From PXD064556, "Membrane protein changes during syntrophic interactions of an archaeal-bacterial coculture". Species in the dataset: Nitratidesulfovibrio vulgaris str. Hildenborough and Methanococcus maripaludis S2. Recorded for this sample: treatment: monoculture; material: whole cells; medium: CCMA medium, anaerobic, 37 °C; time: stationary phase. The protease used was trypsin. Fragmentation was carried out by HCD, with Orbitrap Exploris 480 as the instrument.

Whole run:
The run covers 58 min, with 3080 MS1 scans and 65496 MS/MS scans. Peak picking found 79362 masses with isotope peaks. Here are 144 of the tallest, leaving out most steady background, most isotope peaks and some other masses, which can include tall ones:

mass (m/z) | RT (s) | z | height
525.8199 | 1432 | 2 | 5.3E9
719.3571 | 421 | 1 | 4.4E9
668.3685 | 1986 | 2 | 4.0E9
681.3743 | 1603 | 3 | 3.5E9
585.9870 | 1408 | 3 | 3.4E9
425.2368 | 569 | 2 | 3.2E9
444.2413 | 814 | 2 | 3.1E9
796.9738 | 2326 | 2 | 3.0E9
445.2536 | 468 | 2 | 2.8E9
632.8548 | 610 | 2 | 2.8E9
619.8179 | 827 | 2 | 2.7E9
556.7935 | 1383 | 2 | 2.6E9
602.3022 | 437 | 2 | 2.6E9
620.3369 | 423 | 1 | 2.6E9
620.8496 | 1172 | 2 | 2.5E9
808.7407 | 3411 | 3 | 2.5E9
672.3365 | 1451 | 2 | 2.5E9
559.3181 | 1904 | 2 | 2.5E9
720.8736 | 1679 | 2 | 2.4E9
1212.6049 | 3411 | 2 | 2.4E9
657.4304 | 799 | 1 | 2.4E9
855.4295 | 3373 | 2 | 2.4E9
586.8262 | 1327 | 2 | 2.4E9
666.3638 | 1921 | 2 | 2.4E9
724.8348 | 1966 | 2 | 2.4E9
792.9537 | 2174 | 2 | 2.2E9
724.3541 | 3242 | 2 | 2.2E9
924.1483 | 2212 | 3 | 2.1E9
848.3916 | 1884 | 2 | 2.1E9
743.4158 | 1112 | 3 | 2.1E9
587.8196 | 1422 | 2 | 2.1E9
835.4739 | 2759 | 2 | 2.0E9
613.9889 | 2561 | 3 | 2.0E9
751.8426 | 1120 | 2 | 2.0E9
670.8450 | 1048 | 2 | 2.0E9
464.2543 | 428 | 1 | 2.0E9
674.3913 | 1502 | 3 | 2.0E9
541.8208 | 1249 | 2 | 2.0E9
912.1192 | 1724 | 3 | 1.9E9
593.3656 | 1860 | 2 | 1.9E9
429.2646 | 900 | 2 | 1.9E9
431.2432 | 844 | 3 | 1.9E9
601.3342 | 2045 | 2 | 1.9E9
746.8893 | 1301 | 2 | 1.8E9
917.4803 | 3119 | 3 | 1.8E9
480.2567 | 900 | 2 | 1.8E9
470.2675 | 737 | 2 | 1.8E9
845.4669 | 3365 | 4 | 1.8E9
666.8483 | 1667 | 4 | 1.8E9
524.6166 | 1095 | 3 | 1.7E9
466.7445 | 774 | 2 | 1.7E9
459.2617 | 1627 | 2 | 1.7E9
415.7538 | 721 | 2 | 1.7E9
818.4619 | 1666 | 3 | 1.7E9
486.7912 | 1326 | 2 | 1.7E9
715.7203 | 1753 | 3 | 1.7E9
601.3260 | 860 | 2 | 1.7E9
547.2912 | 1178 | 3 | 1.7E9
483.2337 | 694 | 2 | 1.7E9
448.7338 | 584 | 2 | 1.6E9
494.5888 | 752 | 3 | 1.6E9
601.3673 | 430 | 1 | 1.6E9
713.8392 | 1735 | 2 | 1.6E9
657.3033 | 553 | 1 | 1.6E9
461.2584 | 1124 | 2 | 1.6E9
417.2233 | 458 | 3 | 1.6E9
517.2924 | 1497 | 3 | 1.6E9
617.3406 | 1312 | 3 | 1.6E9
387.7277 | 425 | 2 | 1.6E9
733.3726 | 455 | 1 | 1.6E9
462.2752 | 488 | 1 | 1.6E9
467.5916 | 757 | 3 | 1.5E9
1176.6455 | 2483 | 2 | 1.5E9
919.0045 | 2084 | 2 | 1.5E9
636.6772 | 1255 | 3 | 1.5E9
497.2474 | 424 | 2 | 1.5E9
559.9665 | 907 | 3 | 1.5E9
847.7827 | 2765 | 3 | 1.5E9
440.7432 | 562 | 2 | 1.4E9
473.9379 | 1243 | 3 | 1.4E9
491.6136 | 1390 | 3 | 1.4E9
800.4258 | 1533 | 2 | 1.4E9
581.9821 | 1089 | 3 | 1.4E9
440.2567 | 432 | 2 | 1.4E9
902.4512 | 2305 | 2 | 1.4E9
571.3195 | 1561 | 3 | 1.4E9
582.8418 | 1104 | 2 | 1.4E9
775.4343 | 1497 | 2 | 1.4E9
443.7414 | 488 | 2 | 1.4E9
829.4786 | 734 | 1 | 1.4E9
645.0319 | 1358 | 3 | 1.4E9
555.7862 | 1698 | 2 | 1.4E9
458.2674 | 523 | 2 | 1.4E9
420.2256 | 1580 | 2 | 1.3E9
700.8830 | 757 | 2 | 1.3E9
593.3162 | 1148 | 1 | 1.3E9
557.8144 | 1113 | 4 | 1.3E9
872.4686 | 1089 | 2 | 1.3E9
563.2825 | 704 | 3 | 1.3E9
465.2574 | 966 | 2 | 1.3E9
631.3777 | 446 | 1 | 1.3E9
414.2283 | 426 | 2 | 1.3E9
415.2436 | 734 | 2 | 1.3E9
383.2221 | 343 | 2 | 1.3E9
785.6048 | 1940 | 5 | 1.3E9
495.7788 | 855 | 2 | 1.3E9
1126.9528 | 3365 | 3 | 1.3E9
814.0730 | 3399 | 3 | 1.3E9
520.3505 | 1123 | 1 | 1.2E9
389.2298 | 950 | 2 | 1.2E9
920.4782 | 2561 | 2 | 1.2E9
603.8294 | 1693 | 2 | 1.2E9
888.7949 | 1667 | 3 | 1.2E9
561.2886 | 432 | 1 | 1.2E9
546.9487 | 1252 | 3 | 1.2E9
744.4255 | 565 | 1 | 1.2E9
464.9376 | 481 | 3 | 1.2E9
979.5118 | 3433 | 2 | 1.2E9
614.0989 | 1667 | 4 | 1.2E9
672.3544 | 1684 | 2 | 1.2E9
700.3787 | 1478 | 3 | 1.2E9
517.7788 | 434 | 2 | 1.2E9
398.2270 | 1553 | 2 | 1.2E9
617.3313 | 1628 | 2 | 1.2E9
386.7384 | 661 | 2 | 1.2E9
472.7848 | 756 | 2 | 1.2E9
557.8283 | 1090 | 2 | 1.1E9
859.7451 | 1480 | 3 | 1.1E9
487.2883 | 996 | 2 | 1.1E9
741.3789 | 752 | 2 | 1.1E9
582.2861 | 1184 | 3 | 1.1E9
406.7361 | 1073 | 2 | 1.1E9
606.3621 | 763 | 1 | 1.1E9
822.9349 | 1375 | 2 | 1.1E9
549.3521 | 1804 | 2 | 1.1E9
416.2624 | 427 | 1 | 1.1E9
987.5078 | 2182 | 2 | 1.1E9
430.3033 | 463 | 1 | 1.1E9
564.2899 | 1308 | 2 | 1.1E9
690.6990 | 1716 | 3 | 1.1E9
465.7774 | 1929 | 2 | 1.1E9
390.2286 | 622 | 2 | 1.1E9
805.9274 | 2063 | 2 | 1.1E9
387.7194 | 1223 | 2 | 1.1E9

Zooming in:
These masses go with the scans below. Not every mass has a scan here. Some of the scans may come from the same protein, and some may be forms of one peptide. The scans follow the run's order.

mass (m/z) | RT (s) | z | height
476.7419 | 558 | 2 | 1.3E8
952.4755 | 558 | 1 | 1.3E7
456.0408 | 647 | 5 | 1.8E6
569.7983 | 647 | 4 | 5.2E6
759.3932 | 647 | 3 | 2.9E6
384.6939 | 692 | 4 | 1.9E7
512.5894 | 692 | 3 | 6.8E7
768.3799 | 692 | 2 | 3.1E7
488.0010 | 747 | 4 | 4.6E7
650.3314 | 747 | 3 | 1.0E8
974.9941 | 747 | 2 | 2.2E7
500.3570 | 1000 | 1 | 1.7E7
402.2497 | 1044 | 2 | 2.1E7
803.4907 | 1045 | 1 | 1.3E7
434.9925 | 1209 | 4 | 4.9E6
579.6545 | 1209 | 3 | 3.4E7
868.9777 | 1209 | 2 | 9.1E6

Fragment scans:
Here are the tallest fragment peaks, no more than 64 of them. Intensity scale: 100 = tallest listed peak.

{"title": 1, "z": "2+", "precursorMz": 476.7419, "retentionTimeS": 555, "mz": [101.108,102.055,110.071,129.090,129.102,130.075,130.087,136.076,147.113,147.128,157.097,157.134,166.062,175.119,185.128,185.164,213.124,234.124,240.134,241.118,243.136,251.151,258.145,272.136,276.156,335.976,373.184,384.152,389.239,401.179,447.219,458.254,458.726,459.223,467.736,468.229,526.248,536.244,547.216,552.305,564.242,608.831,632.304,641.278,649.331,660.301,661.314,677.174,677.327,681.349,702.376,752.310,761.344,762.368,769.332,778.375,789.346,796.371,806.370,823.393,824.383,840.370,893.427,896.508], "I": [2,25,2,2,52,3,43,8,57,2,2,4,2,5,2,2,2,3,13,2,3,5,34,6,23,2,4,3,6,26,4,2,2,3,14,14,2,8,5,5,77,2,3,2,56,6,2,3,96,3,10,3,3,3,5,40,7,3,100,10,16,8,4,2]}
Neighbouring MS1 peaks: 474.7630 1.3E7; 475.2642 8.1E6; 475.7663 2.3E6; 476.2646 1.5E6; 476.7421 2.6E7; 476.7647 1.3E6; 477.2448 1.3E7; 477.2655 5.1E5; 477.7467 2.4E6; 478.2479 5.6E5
Assignment: RDEYLEK [99%]
Source protein: DNA-directed RNA polymerase subunit Rpo1N (rpoA1, Q6LXI8)
Interpreted peaks: 101.108 -> Imm-K; 102.055 -> Imm-E; 129.102 -> y1-H2O+; 130.087 -> y1-NH3+; 136.076 -> Imm-Y; 147.113 -> y1+; 243.136 -> internal LE; 258.145 -> y2-H2O+; 272.136 -> b2+; 276.156 -> y2+; 373.184 -> a3+; 384.152 -> b3-NH3+; 389.239 -> y3+; 401.179 -> b3+; 467.736 -> precursor-H2O++; 468.229 -> precursor-NH3++; 536.244 -> a4+; 547.216 -> b4-NH3+; 552.305 -> y4+; 564.242 -> b4+; 649.331 -> a5+; 660.301 -> b5-NH3+; 677.327 -> b5+; 681.349 -> y5+; 778.375 -> a6+; 789.346 -> b6-NH3+; 796.371 -> y6+; 806.370 -> b6+

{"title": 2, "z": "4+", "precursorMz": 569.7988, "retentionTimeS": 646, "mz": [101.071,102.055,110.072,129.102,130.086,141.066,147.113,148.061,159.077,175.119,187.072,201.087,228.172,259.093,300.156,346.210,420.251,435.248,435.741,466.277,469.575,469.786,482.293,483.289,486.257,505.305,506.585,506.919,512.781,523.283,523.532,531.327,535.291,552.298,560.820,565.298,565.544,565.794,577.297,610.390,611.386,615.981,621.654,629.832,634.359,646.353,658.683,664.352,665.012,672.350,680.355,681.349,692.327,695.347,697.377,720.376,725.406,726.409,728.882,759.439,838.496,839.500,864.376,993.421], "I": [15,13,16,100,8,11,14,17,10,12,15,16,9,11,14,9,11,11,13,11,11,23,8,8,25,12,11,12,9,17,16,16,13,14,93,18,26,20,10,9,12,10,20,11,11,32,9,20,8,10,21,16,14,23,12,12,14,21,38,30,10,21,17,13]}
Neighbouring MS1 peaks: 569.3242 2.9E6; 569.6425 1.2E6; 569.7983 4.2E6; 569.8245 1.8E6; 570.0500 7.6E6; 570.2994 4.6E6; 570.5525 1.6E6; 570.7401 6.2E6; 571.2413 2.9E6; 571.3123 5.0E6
Assignment: ADVKYDKPTAYHQLDGKAQK [99%]
Source protein: DNA-directed RNA polymerase subunit Rpo1N (rpoA1, Q6LXI8)
Interpreted peaks: 101.071 -> Imm-Q; 110.072 -> Imm-H; 129.102 -> y1-H2O+; 130.086 -> y1-NH3+; 147.113 -> y1+; 159.077 -> a2+; 187.072 -> b2+; 346.210 -> y3+; 435.248 -> y8-H2O++; 435.741 -> y8-NH3++; 486.257 -> y13+++; 506.585 -> b13+++; 506.919 -> b13+++ M+1; 512.781 -> y9++; 523.283 -> y18++++; 523.532 -> y18++++ M+1; 531.327 -> y5+; 535.291 -> internal KYDK; 565.298 -> precursor-H2O++++; 565.544 -> precursor-NH3++++; 565.794 -> precursor-NH3++++ M+1; 577.297 -> b5+; 621.654 -> y16+++; 629.832 -> y11++; 646.353 -> y6+; 664.352 -> y17+++; 680.355 -> y12++; 692.327 -> b6+; 695.347 -> b12++; 697.377 -> y18+++; 720.376 -> y13-NH3++; 728.882 -> y13++; 759.439 -> y7+

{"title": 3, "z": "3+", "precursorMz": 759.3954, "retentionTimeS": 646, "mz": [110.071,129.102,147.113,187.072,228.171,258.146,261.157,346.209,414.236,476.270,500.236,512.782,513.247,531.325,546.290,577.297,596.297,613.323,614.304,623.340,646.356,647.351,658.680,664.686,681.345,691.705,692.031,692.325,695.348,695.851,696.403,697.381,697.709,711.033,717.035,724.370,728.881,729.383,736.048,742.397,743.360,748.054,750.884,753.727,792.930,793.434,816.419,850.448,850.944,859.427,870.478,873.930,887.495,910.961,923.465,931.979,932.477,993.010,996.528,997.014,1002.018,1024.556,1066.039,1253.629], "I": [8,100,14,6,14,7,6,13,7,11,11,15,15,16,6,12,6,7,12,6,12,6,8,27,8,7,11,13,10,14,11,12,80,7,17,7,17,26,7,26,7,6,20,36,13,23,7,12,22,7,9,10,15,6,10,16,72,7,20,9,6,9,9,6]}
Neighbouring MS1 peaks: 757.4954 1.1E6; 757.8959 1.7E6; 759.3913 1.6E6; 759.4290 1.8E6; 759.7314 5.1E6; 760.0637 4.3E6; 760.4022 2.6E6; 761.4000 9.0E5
The same neutral mass as scan 2, in a different charge state and at about the same time. The peaks in common include that scan's b6+, b12++, y1+, y3+, y5+, y6+, y9++ and y13++.
Assignment: ADVKYDKPTAYHQLDGKAQK [99%]
Source protein: DNA-directed RNA polymerase subunit Rpo1N (rpoA1, Q6LXI8)
Interpreted peaks: 110.071 -> Imm-H; 129.102 -> y1-H2O+; 147.113 -> y1+; 187.072 -> b2+; 258.146 -> a3+; 346.209 -> y3+; 414.236 -> b4+; 512.782 -> y9++; 531.325 -> y5+; 577.297 -> b5+; 646.356 -> y6+; 692.325 -> b6+; 695.348 -> b12++; 695.851 -> b12++ M+1; 728.881 -> y13++; 729.383 -> y13++ M+1; 753.727 -> precursor-NH3+++; 792.930 -> y14++; 793.434 -> y14++ M+1; 850.448 -> y15++; 850.944 -> y15++ M+1; 870.478 -> y8-NH3+; 887.495 -> y8+; 923.465 -> y16-NH3++; 931.979 -> y16++; 993.010 -> b18-NH3++; 1024.556 -> y9+

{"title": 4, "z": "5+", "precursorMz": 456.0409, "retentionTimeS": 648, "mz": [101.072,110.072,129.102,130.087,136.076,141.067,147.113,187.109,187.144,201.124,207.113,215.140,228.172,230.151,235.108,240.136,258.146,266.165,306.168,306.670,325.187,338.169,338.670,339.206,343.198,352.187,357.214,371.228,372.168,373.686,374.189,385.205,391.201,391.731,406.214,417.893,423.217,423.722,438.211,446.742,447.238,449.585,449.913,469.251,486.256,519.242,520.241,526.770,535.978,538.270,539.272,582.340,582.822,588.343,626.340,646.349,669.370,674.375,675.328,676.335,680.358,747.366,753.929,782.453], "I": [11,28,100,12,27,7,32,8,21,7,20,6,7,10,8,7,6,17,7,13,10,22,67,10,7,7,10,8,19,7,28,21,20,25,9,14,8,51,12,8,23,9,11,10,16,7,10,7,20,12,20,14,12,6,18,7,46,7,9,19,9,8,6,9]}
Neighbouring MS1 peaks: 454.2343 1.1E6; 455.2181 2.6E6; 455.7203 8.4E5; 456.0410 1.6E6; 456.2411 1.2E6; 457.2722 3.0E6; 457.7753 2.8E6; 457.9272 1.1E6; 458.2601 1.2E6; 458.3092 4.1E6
The same neutral mass as scan 2, in a different charge state and at about the same time. Shared peaks include that scan's y1+, y6+, y12++ and y13+++.
Assignment: ADVKYDKPTAYHQLDGKAQK [90%]
Source protein: DNA-directed RNA polymerase subunit Rpo1N (rpoA1, Q6LXI8)
Interpreted peaks: 101.072 -> Imm-Q; 110.072 -> Imm-H; 129.102 -> y1-H2O+; 130.087 -> y1-NH3+; 136.076 -> Imm-Y; 147.113 -> y1+; 258.146 -> a3+; 266.165 -> y5++; 486.256 -> y13+++; 646.349 -> y6+; 680.358 -> y12++
Probably mixed in: YAHFPM[+15.9949]K (2+), giving 235.108 -> b2+; 372.168 -> b3+; 391.201 -> y3+; 538.270 -> y4+; 675.328 -> y5+

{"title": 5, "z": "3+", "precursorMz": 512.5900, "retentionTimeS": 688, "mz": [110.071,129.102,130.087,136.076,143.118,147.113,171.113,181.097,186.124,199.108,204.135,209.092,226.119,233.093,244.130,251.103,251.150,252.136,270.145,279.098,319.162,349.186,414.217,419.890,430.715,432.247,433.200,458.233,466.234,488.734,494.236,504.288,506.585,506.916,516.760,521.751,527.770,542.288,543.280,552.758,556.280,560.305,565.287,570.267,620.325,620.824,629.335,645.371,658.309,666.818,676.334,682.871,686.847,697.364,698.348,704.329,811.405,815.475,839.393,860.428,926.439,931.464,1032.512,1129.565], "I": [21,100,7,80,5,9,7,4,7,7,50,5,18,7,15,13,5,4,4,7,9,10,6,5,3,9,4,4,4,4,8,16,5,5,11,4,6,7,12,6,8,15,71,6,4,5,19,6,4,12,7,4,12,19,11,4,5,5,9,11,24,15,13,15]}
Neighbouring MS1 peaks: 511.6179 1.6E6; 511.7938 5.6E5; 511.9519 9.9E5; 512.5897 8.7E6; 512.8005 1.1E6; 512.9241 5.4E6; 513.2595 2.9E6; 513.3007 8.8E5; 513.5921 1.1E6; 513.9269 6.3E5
Assignment: YDKPTAYHQLDGK [99%]
Source protein: DNA-directed RNA polymerase subunit Rpo1N (rpoA1, Q6LXI8)
Interpreted peaks: 110.071 -> Imm-H; 129.102 -> y1-H2O+; 130.087 -> y1-NH3+; 136.076 -> Imm-Y; 147.113 -> y1+; 171.113 -> internal PT-CO; 181.097 -> internal PT-H2O; 186.124 -> y2-H2O+; 199.108 -> internal PT; 204.135 -> y2+; 244.130 -> internal DK; 251.103 -> a2+; 252.136 -> internal PTA-H2O; 270.145 -> internal PTA; 279.098 -> b2+; 319.162 -> y3+; 349.186 -> y6++; 419.890 -> y11+++; 430.715 -> y7++; 432.247 -> y4+; 458.233 -> y12+++; 466.234 -> y8++; 488.734 -> b8++; 494.236 -> internal HQLD; 506.585 -> precursor-H2O+++; 506.916 -> precursor-NH3+++; 516.760 -> y9++; 543.280 -> y5-NH3+; 552.758 -> b9++; 556.280 -> y10-H2O++; 560.305 -> y5+; 565.287 -> y10++; 570.267 -> internal PTAYH; 620.325 -> y11-H2O++; 620.824 -> y11-NH3++; 629.335 -> y11++; 666.818 -> b11++; 676.334 -> b6+; 686.847 -> y12++; 697.364 -> y6+; 811.405 -> a7+; 839.393 -> b7+; 860.428 -> y7+; 931.464 -> y8+; 1032.512 -> y9+; 1129.565 -> y10+

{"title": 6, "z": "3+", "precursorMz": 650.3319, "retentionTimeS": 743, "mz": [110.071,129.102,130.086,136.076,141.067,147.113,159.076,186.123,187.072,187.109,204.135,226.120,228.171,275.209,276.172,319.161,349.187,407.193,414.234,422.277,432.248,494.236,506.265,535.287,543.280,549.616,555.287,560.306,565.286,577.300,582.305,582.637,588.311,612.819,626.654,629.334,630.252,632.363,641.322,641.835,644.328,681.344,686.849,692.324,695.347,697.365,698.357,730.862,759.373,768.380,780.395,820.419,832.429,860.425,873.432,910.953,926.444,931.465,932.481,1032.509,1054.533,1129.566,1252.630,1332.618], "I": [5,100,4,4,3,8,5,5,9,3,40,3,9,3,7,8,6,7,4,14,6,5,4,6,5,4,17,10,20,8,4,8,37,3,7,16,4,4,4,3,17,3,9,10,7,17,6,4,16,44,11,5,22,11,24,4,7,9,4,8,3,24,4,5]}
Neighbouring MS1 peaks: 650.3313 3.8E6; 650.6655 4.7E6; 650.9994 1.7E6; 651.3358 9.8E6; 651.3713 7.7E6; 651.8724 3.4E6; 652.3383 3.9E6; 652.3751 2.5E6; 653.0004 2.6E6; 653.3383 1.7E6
Compared with scan 3, this peptide measures about 327.19 Da lighter. Shared peaks include scan 3's b2+, b4+, b5+, b6+, b12++ and y1+. Shifted by that mass, divided by the ion's charge: that scan's y5+ to 204.135 (y2+ here), y6+ to 319.161 (y3+ here), y8+ to 560.306 (y5+ here), y9+ to 697.365 (y6+ here), y9++ to 349.187 (y6++ here).
Assignment: ADVKYDKPTAYHQLDGK [99%]
Source protein: DNA-directed RNA polymerase subunit Rpo1N (rpoA1, Q6LXI8)
Interpreted peaks: 110.071 -> Imm-H; 129.102 -> y1-H2O+; 130.086 -> y1-NH3+; 136.076 -> Imm-Y; 147.113 -> y1+; 159.076 -> a2+; 186.123 -> y2-H2O+; 187.072 -> b2+; 187.109 -> y2-NH3+; 204.135 -> y2+; 228.171 -> internal VK; 319.161 -> y3+; 349.187 -> y6++; 407.193 -> internal KYD; 414.234 -> b4+; 432.248 -> y4+; 494.236 -> internal HQLD; 506.265 -> internal DVKY; 535.287 -> internal KYDK; 543.280 -> y5-NH3+; 555.287 -> y14+++; 560.306 -> y5+; 565.286 -> y10++; 577.300 -> b5+; 588.311 -> y15+++; 626.654 -> y16+++; 629.334 -> y11++; 644.328 -> precursor-H2O+++; 686.849 -> y12++; 692.324 -> b6+; 695.347 -> b12++; 697.365 -> y6+; 759.373 -> b13++; 768.380 -> y13++; 820.419 -> b7+; 832.429 -> y14++; 860.425 -> y7+; 873.432 -> b15++; 931.465 -> y8+; 1032.509 -> y9+; 1129.566 -> y10+; 1252.630 -> b11+

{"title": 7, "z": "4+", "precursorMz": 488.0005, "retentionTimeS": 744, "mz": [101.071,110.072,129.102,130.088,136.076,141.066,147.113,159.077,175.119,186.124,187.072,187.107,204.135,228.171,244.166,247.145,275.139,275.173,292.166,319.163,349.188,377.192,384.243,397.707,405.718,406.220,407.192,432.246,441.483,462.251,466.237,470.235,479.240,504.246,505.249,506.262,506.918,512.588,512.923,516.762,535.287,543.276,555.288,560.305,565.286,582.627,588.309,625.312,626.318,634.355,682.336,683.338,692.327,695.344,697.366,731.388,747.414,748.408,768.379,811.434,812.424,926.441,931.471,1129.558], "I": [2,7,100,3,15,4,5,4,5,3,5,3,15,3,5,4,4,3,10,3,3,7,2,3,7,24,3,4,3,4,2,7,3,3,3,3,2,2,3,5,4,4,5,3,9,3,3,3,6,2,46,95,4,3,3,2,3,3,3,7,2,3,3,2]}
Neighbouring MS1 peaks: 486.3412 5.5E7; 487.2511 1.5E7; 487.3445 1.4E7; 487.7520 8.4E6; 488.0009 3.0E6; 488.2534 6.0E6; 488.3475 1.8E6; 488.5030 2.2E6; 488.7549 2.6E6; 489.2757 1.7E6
Same neutral mass as scan 6, at another charge and at about the same time. The peaks in common include that scan's y6+, y6++, y8+, y10+, y10++, y13++, y14+++ and y15+++.
Assignment: ADVKYDKPTAYHQLDGK [99%]
Source protein: DNA-directed RNA polymerase subunit Rpo1N (rpoA1, Q6LXI8)
Interpreted peaks: 101.071 -> Imm-Q; 110.072 -> Imm-H; 129.102 -> y1-H2O+; 130.088 -> y1-NH3+; 136.076 -> Imm-Y; 147.113 -> y1+; 159.077 -> a2+; 186.124 -> y2-H2O+; 187.072 -> b2+; 187.107 -> y2-NH3+; 204.135 -> y2+; 319.163 -> y3+; 349.188 -> y6++; 377.192 -> y10+++; 407.192 -> internal KYD; 432.246 -> y4+; 441.483 -> y15++++; 466.237 -> y8++; 504.246 -> internal YDKP; 506.262 -> internal DVKY; 512.588 -> y13+++; 512.923 -> y13+++ M+1; 516.762 -> y9++; 535.287 -> internal KYDK; 543.276 -> y5-NH3+; 555.288 -> y14+++; 560.305 -> y5+; 565.286 -> y10++; 582.627 -> b15+++; 588.309 -> y15+++; 692.327 -> b6+; 695.344 -> b12++; 697.366 -> y6+; 768.379 -> y13++; 931.471 -> y8+; 1129.558 -> y10+

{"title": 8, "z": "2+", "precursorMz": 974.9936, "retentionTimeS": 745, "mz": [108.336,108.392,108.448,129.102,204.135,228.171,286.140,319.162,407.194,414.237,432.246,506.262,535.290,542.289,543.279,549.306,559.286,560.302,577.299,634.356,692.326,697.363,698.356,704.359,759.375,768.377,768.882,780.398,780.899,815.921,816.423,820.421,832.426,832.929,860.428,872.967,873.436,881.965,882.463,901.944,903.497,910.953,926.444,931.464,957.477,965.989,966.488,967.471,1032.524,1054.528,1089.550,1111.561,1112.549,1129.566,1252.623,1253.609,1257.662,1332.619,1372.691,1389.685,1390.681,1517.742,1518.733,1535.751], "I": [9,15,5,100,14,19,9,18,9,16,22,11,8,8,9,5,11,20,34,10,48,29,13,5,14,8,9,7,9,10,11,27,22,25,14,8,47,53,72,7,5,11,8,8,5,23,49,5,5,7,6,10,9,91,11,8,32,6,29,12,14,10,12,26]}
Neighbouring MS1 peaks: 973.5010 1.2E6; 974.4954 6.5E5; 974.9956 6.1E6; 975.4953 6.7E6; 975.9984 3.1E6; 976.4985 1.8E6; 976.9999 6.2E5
The same neutral mass as scan 7, at another charge and at about the same time. The peaks in common include that scan's y2+, y3+, y4+, y5+, y6+, y8+, y10+ and y13++.
Assignment: ADVKYDKPTAYHQLDGK [99%]
Source protein: DNA-directed RNA polymerase subunit Rpo1N (rpoA1, Q6LXI8)
Interpreted peaks: 129.102 -> y1-H2O+; 204.135 -> y2+; 228.171 -> internal VK; 286.140 -> b3+; 319.162 -> y3+; 407.194 -> internal KYD; 414.237 -> b4+; 432.246 -> y4+; 506.262 -> internal DVKY; 535.290 -> internal KYDK; 542.289 -> y5-H2O+; 543.279 -> y5-NH3+; 549.306 -> a5+; 559.286 -> b5-H2O+; 560.302 -> y5+; 577.299 -> b5+; 692.326 -> b6+; 697.363 -> y6+; 759.375 -> b13++; 768.377 -> y13++; 768.882 -> y13++ M+1; 815.921 -> b14++; 816.423 -> b14++ M+1; 820.421 -> b7+; 832.426 -> y14++; 832.929 -> y14++ M+1; 860.428 -> y7+; 873.436 -> b15++; 881.965 -> y15++; 882.463 -> y15++ M+1; 901.944 -> b16++; 931.464 -> y8+; 965.989 -> precursor-H2O++; 966.488 -> precursor-NH3++; 1089.550 -> b10+; 1111.561 -> y10-H2O+; 1112.549 -> y10-NH3+; 1129.566 -> y10+; 1252.623 -> b11+; 1257.662 -> y11+; 1372.691 -> y12+; 1389.685 -> b12+; 1390.681 -> b12+ M+1; 1517.742 -> b13+; 1518.733 -> y13-NH3+; 1535.751 -> y13+

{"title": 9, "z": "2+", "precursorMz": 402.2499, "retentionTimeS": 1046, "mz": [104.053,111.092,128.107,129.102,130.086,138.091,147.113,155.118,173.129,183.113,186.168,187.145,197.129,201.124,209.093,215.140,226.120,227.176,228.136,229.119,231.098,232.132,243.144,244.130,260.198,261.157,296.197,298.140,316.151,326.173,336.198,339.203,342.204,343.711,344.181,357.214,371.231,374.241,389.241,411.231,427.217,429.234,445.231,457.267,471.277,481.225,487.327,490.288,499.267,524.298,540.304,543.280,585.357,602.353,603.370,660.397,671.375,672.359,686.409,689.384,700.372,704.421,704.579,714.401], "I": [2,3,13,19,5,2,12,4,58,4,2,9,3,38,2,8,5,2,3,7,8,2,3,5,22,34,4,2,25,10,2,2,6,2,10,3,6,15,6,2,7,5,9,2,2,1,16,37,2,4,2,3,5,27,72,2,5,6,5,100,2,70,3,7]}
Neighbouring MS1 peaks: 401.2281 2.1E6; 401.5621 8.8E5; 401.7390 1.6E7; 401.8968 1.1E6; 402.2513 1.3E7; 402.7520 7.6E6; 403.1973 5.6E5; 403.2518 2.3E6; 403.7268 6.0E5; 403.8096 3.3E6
Assignment: VTITEIK [99%]
Source protein: DNA-directed RNA polymerase subunit Rpo1N (rpoA1, Q6LXI8)
Interpreted peaks: 129.102 -> y1-H2O+; 130.086 -> y1-NH3+; 147.113 -> y1+; 173.129 -> a2+; 183.113 -> b2-H2O+; 187.145 -> internal TI-CO; 197.129 -> internal TI-H2O; 201.124 -> b2+; 215.140 -> internal TI; 231.098 -> internal TE; 260.198 -> y2+; 296.197 -> b3-H2O+; 326.173 -> internal ITE-H2O; 343.711 -> y6-H2O++; 344.181 -> internal ITE; 371.231 -> y3-H2O+; 389.241 -> y3+; 445.231 -> internal TITE; 457.267 -> internal ITEI; 490.288 -> y4+; 585.357 -> y5-H2O+; 603.370 -> y5+; 686.409 -> y6-H2O+; 704.421 -> y6+

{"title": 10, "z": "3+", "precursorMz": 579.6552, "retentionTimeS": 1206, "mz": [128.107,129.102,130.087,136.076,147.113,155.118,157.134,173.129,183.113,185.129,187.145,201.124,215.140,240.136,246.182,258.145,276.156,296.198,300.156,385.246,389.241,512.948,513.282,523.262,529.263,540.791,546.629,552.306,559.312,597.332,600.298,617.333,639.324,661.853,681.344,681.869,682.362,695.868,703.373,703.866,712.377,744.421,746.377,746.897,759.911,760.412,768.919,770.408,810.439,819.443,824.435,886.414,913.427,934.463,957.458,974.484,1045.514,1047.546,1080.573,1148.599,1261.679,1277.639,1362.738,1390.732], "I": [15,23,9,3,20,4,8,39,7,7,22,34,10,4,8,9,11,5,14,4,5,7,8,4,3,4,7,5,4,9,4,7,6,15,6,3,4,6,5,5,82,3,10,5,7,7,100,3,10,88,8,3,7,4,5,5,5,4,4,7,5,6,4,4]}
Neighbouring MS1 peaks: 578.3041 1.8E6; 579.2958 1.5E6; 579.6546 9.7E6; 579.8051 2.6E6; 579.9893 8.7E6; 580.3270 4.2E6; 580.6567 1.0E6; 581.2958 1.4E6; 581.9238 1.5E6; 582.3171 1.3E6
Compared with scan 1, this peptide measures about 784.47 Da heavier. Shared peaks include scan 1's y1+, y2+, y3+, y4+ and y5+.
Assignment: VTITEIKRDEYLEK [99%]
Source protein: DNA-directed RNA polymerase subunit Rpo1N (rpoA1, Q6LXI8)
Interpreted peaks: 129.102 -> y1-H2O+; 130.087 -> y1-NH3+; 136.076 -> Imm-Y; 147.113 -> y1+; 173.129 -> a2+; 183.113 -> b2-H2O+; 187.145 -> internal TI-CO; 201.124 -> b2+; 215.140 -> internal TI; 258.145 -> y2-H2O+; 276.156 -> y2+; 296.198 -> b3-H2O+; 389.241 -> y3+; 512.948 -> y12+++; 513.282 -> y12+++ M+1; 540.791 -> y8++; 546.629 -> y13+++; 552.306 -> y4+; 597.332 -> y9++; 661.853 -> y10++; 681.344 -> y5+; 703.373 -> y11-H2O++; 703.866 -> y11-NH3++; 712.377 -> y11++; 759.911 -> y12-H2O++; 760.412 -> y12-NH3++; 768.919 -> y12++; 810.439 -> y13-H2O++; 819.443 -> y13++; 934.463 -> y7-H2O+; 1080.573 -> y8+

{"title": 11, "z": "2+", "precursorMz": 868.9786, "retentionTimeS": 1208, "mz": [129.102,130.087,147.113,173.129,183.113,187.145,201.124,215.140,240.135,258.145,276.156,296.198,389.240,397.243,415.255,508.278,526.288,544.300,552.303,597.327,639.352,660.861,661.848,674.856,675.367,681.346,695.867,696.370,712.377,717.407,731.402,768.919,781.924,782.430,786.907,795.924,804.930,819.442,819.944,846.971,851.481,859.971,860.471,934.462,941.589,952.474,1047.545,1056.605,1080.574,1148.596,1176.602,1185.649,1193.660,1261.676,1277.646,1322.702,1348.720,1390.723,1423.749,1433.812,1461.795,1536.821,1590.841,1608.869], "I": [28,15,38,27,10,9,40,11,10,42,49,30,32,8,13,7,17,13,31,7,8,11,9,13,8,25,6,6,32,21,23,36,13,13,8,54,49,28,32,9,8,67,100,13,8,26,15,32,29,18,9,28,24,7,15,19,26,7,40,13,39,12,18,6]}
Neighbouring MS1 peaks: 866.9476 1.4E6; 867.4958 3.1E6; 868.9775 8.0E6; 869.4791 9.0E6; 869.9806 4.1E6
Same neutral mass as scan 10, at another charge and at about the same time. Recurring here: scan 10's y4+, y5+, y8+, y9++, y10++, y11++, y12++ and y13++.
Assignment: VTITEIKRDEYLEK [99%]
Source protein: DNA-directed RNA polymerase subunit Rpo1N (rpoA1, Q6LXI8)
Interpreted peaks: 129.102 -> y1-H2O+; 130.087 -> y1-NH3+; 147.113 -> y1+; 173.129 -> a2+; 183.113 -> b2-H2O+; 187.145 -> internal TI-CO; 201.124 -> b2+; 215.140 -> internal TI; 258.145 -> y2-H2O+; 276.156 -> y2+; 296.198 -> b3-H2O+; 389.240 -> y3+; 397.243 -> b4-H2O+; 415.255 -> b4+; 526.288 -> b5-H2O+; 544.300 -> b5+; 552.303 -> y4+; 597.327 -> y9++; 661.848 -> y10++; 674.856 -> b11++; 681.346 -> y5+; 712.377 -> y11++; 731.402 -> b12++; 768.919 -> y12++; 795.924 -> b13++; 819.442 -> y13++; 819.944 -> y13++ M+1; 859.971 -> precursor-H2O++; 860.471 -> precursor-NH3++; 934.462 -> y7-H2O+; 952.474 -> y7+; 1056.605 -> b9+; 1080.574 -> y8+; 1185.649 -> b10+; 1193.660 -> y9+; 1322.702 -> y10+; 1348.720 -> b11+; 1423.749 -> y11+; 1461.795 -> b12+; 1536.821 -> y12+; 1590.841 -> b13+

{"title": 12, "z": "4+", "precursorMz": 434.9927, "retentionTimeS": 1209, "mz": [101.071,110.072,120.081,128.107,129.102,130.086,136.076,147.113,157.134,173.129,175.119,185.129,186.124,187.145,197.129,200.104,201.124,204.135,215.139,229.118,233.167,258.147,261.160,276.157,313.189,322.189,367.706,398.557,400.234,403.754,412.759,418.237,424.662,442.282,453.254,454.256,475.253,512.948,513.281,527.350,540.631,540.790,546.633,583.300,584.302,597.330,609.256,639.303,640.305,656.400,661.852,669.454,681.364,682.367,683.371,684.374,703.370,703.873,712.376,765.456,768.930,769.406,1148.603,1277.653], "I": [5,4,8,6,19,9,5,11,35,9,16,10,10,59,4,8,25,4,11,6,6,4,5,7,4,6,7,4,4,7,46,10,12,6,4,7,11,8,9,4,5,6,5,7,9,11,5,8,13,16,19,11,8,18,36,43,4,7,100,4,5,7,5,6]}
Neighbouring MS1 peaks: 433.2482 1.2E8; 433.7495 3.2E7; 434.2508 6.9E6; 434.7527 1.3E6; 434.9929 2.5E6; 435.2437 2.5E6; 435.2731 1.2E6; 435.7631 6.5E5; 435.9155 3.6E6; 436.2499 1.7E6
The same neutral mass as scan 11, in a different charge state and at about the same time. Recurring here: that scan's b2+, y1+, y2+, y9++, y10++ and y11++.
Assignment: VTITEIKRDEYLEK [99%]
Source protein: DNA-directed RNA polymerase subunit Rpo1N (rpoA1, Q6LXI8)
Interpreted peaks: 129.102 -> y1-H2O+; 130.086 -> y1-NH3+; 136.076 -> Imm-Y; 147.113 -> y1+; 173.129 -> a2+; 201.124 -> b2+; 258.147 -> y2-H2O+; 276.157 -> y2+; 398.557 -> y9+++; 400.234 -> internal KRD; 475.253 -> y11+++; 512.948 -> y12+++; 513.281 -> y12+++ M+1; 540.790 -> y8++; 546.633 -> y13+++; 597.330 -> y9++; 661.852 -> y10++; 703.370 -> y11-H2O++; 703.873 -> y11-H2O++ M+1; 712.376 -> y11++

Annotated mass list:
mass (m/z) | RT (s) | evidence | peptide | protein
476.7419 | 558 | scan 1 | RDEYLEK | rpoA1
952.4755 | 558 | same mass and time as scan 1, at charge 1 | RDEYLEK | rpoA1
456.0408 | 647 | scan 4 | ADVKYDKPTAYHQLDGKAQK | rpoA1
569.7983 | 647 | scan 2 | ADVKYDKPTAYHQLDGKAQK | rpoA1
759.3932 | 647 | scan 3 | ADVKYDKPTAYHQLDGKAQK | rpoA1
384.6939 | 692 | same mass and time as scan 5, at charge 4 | YDKPTAYHQLDGK | rpoA1
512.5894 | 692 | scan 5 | YDKPTAYHQLDGK | rpoA1
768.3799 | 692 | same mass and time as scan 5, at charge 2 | YDKPTAYHQLDGK | rpoA1
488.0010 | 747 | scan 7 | ADVKYDKPTAYHQLDGK | rpoA1
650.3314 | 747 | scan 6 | ADVKYDKPTAYHQLDGK | rpoA1
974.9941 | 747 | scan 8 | ADVKYDKPTAYHQLDGK | rpoA1
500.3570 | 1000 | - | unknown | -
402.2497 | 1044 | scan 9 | VTITEIK | rpoA1
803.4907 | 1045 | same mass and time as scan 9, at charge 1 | VTITEIK | rpoA1
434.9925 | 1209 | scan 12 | VTITEIKRDEYLEK | rpoA1
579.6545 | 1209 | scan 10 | VTITEIKRDEYLEK | rpoA1
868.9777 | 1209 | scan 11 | VTITEIKRDEYLEK | rpoA1

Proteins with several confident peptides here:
- Scans 1, 2, 3, 4, 5, 6, 7, 8, 9, 10, 11 and 12: 6 peptides of DNA-directed RNA polymerase subunit Rpo1N (rpoA1, Q6LXI8). These scans cover residues 108-121 and 157-176 of its 889 residues.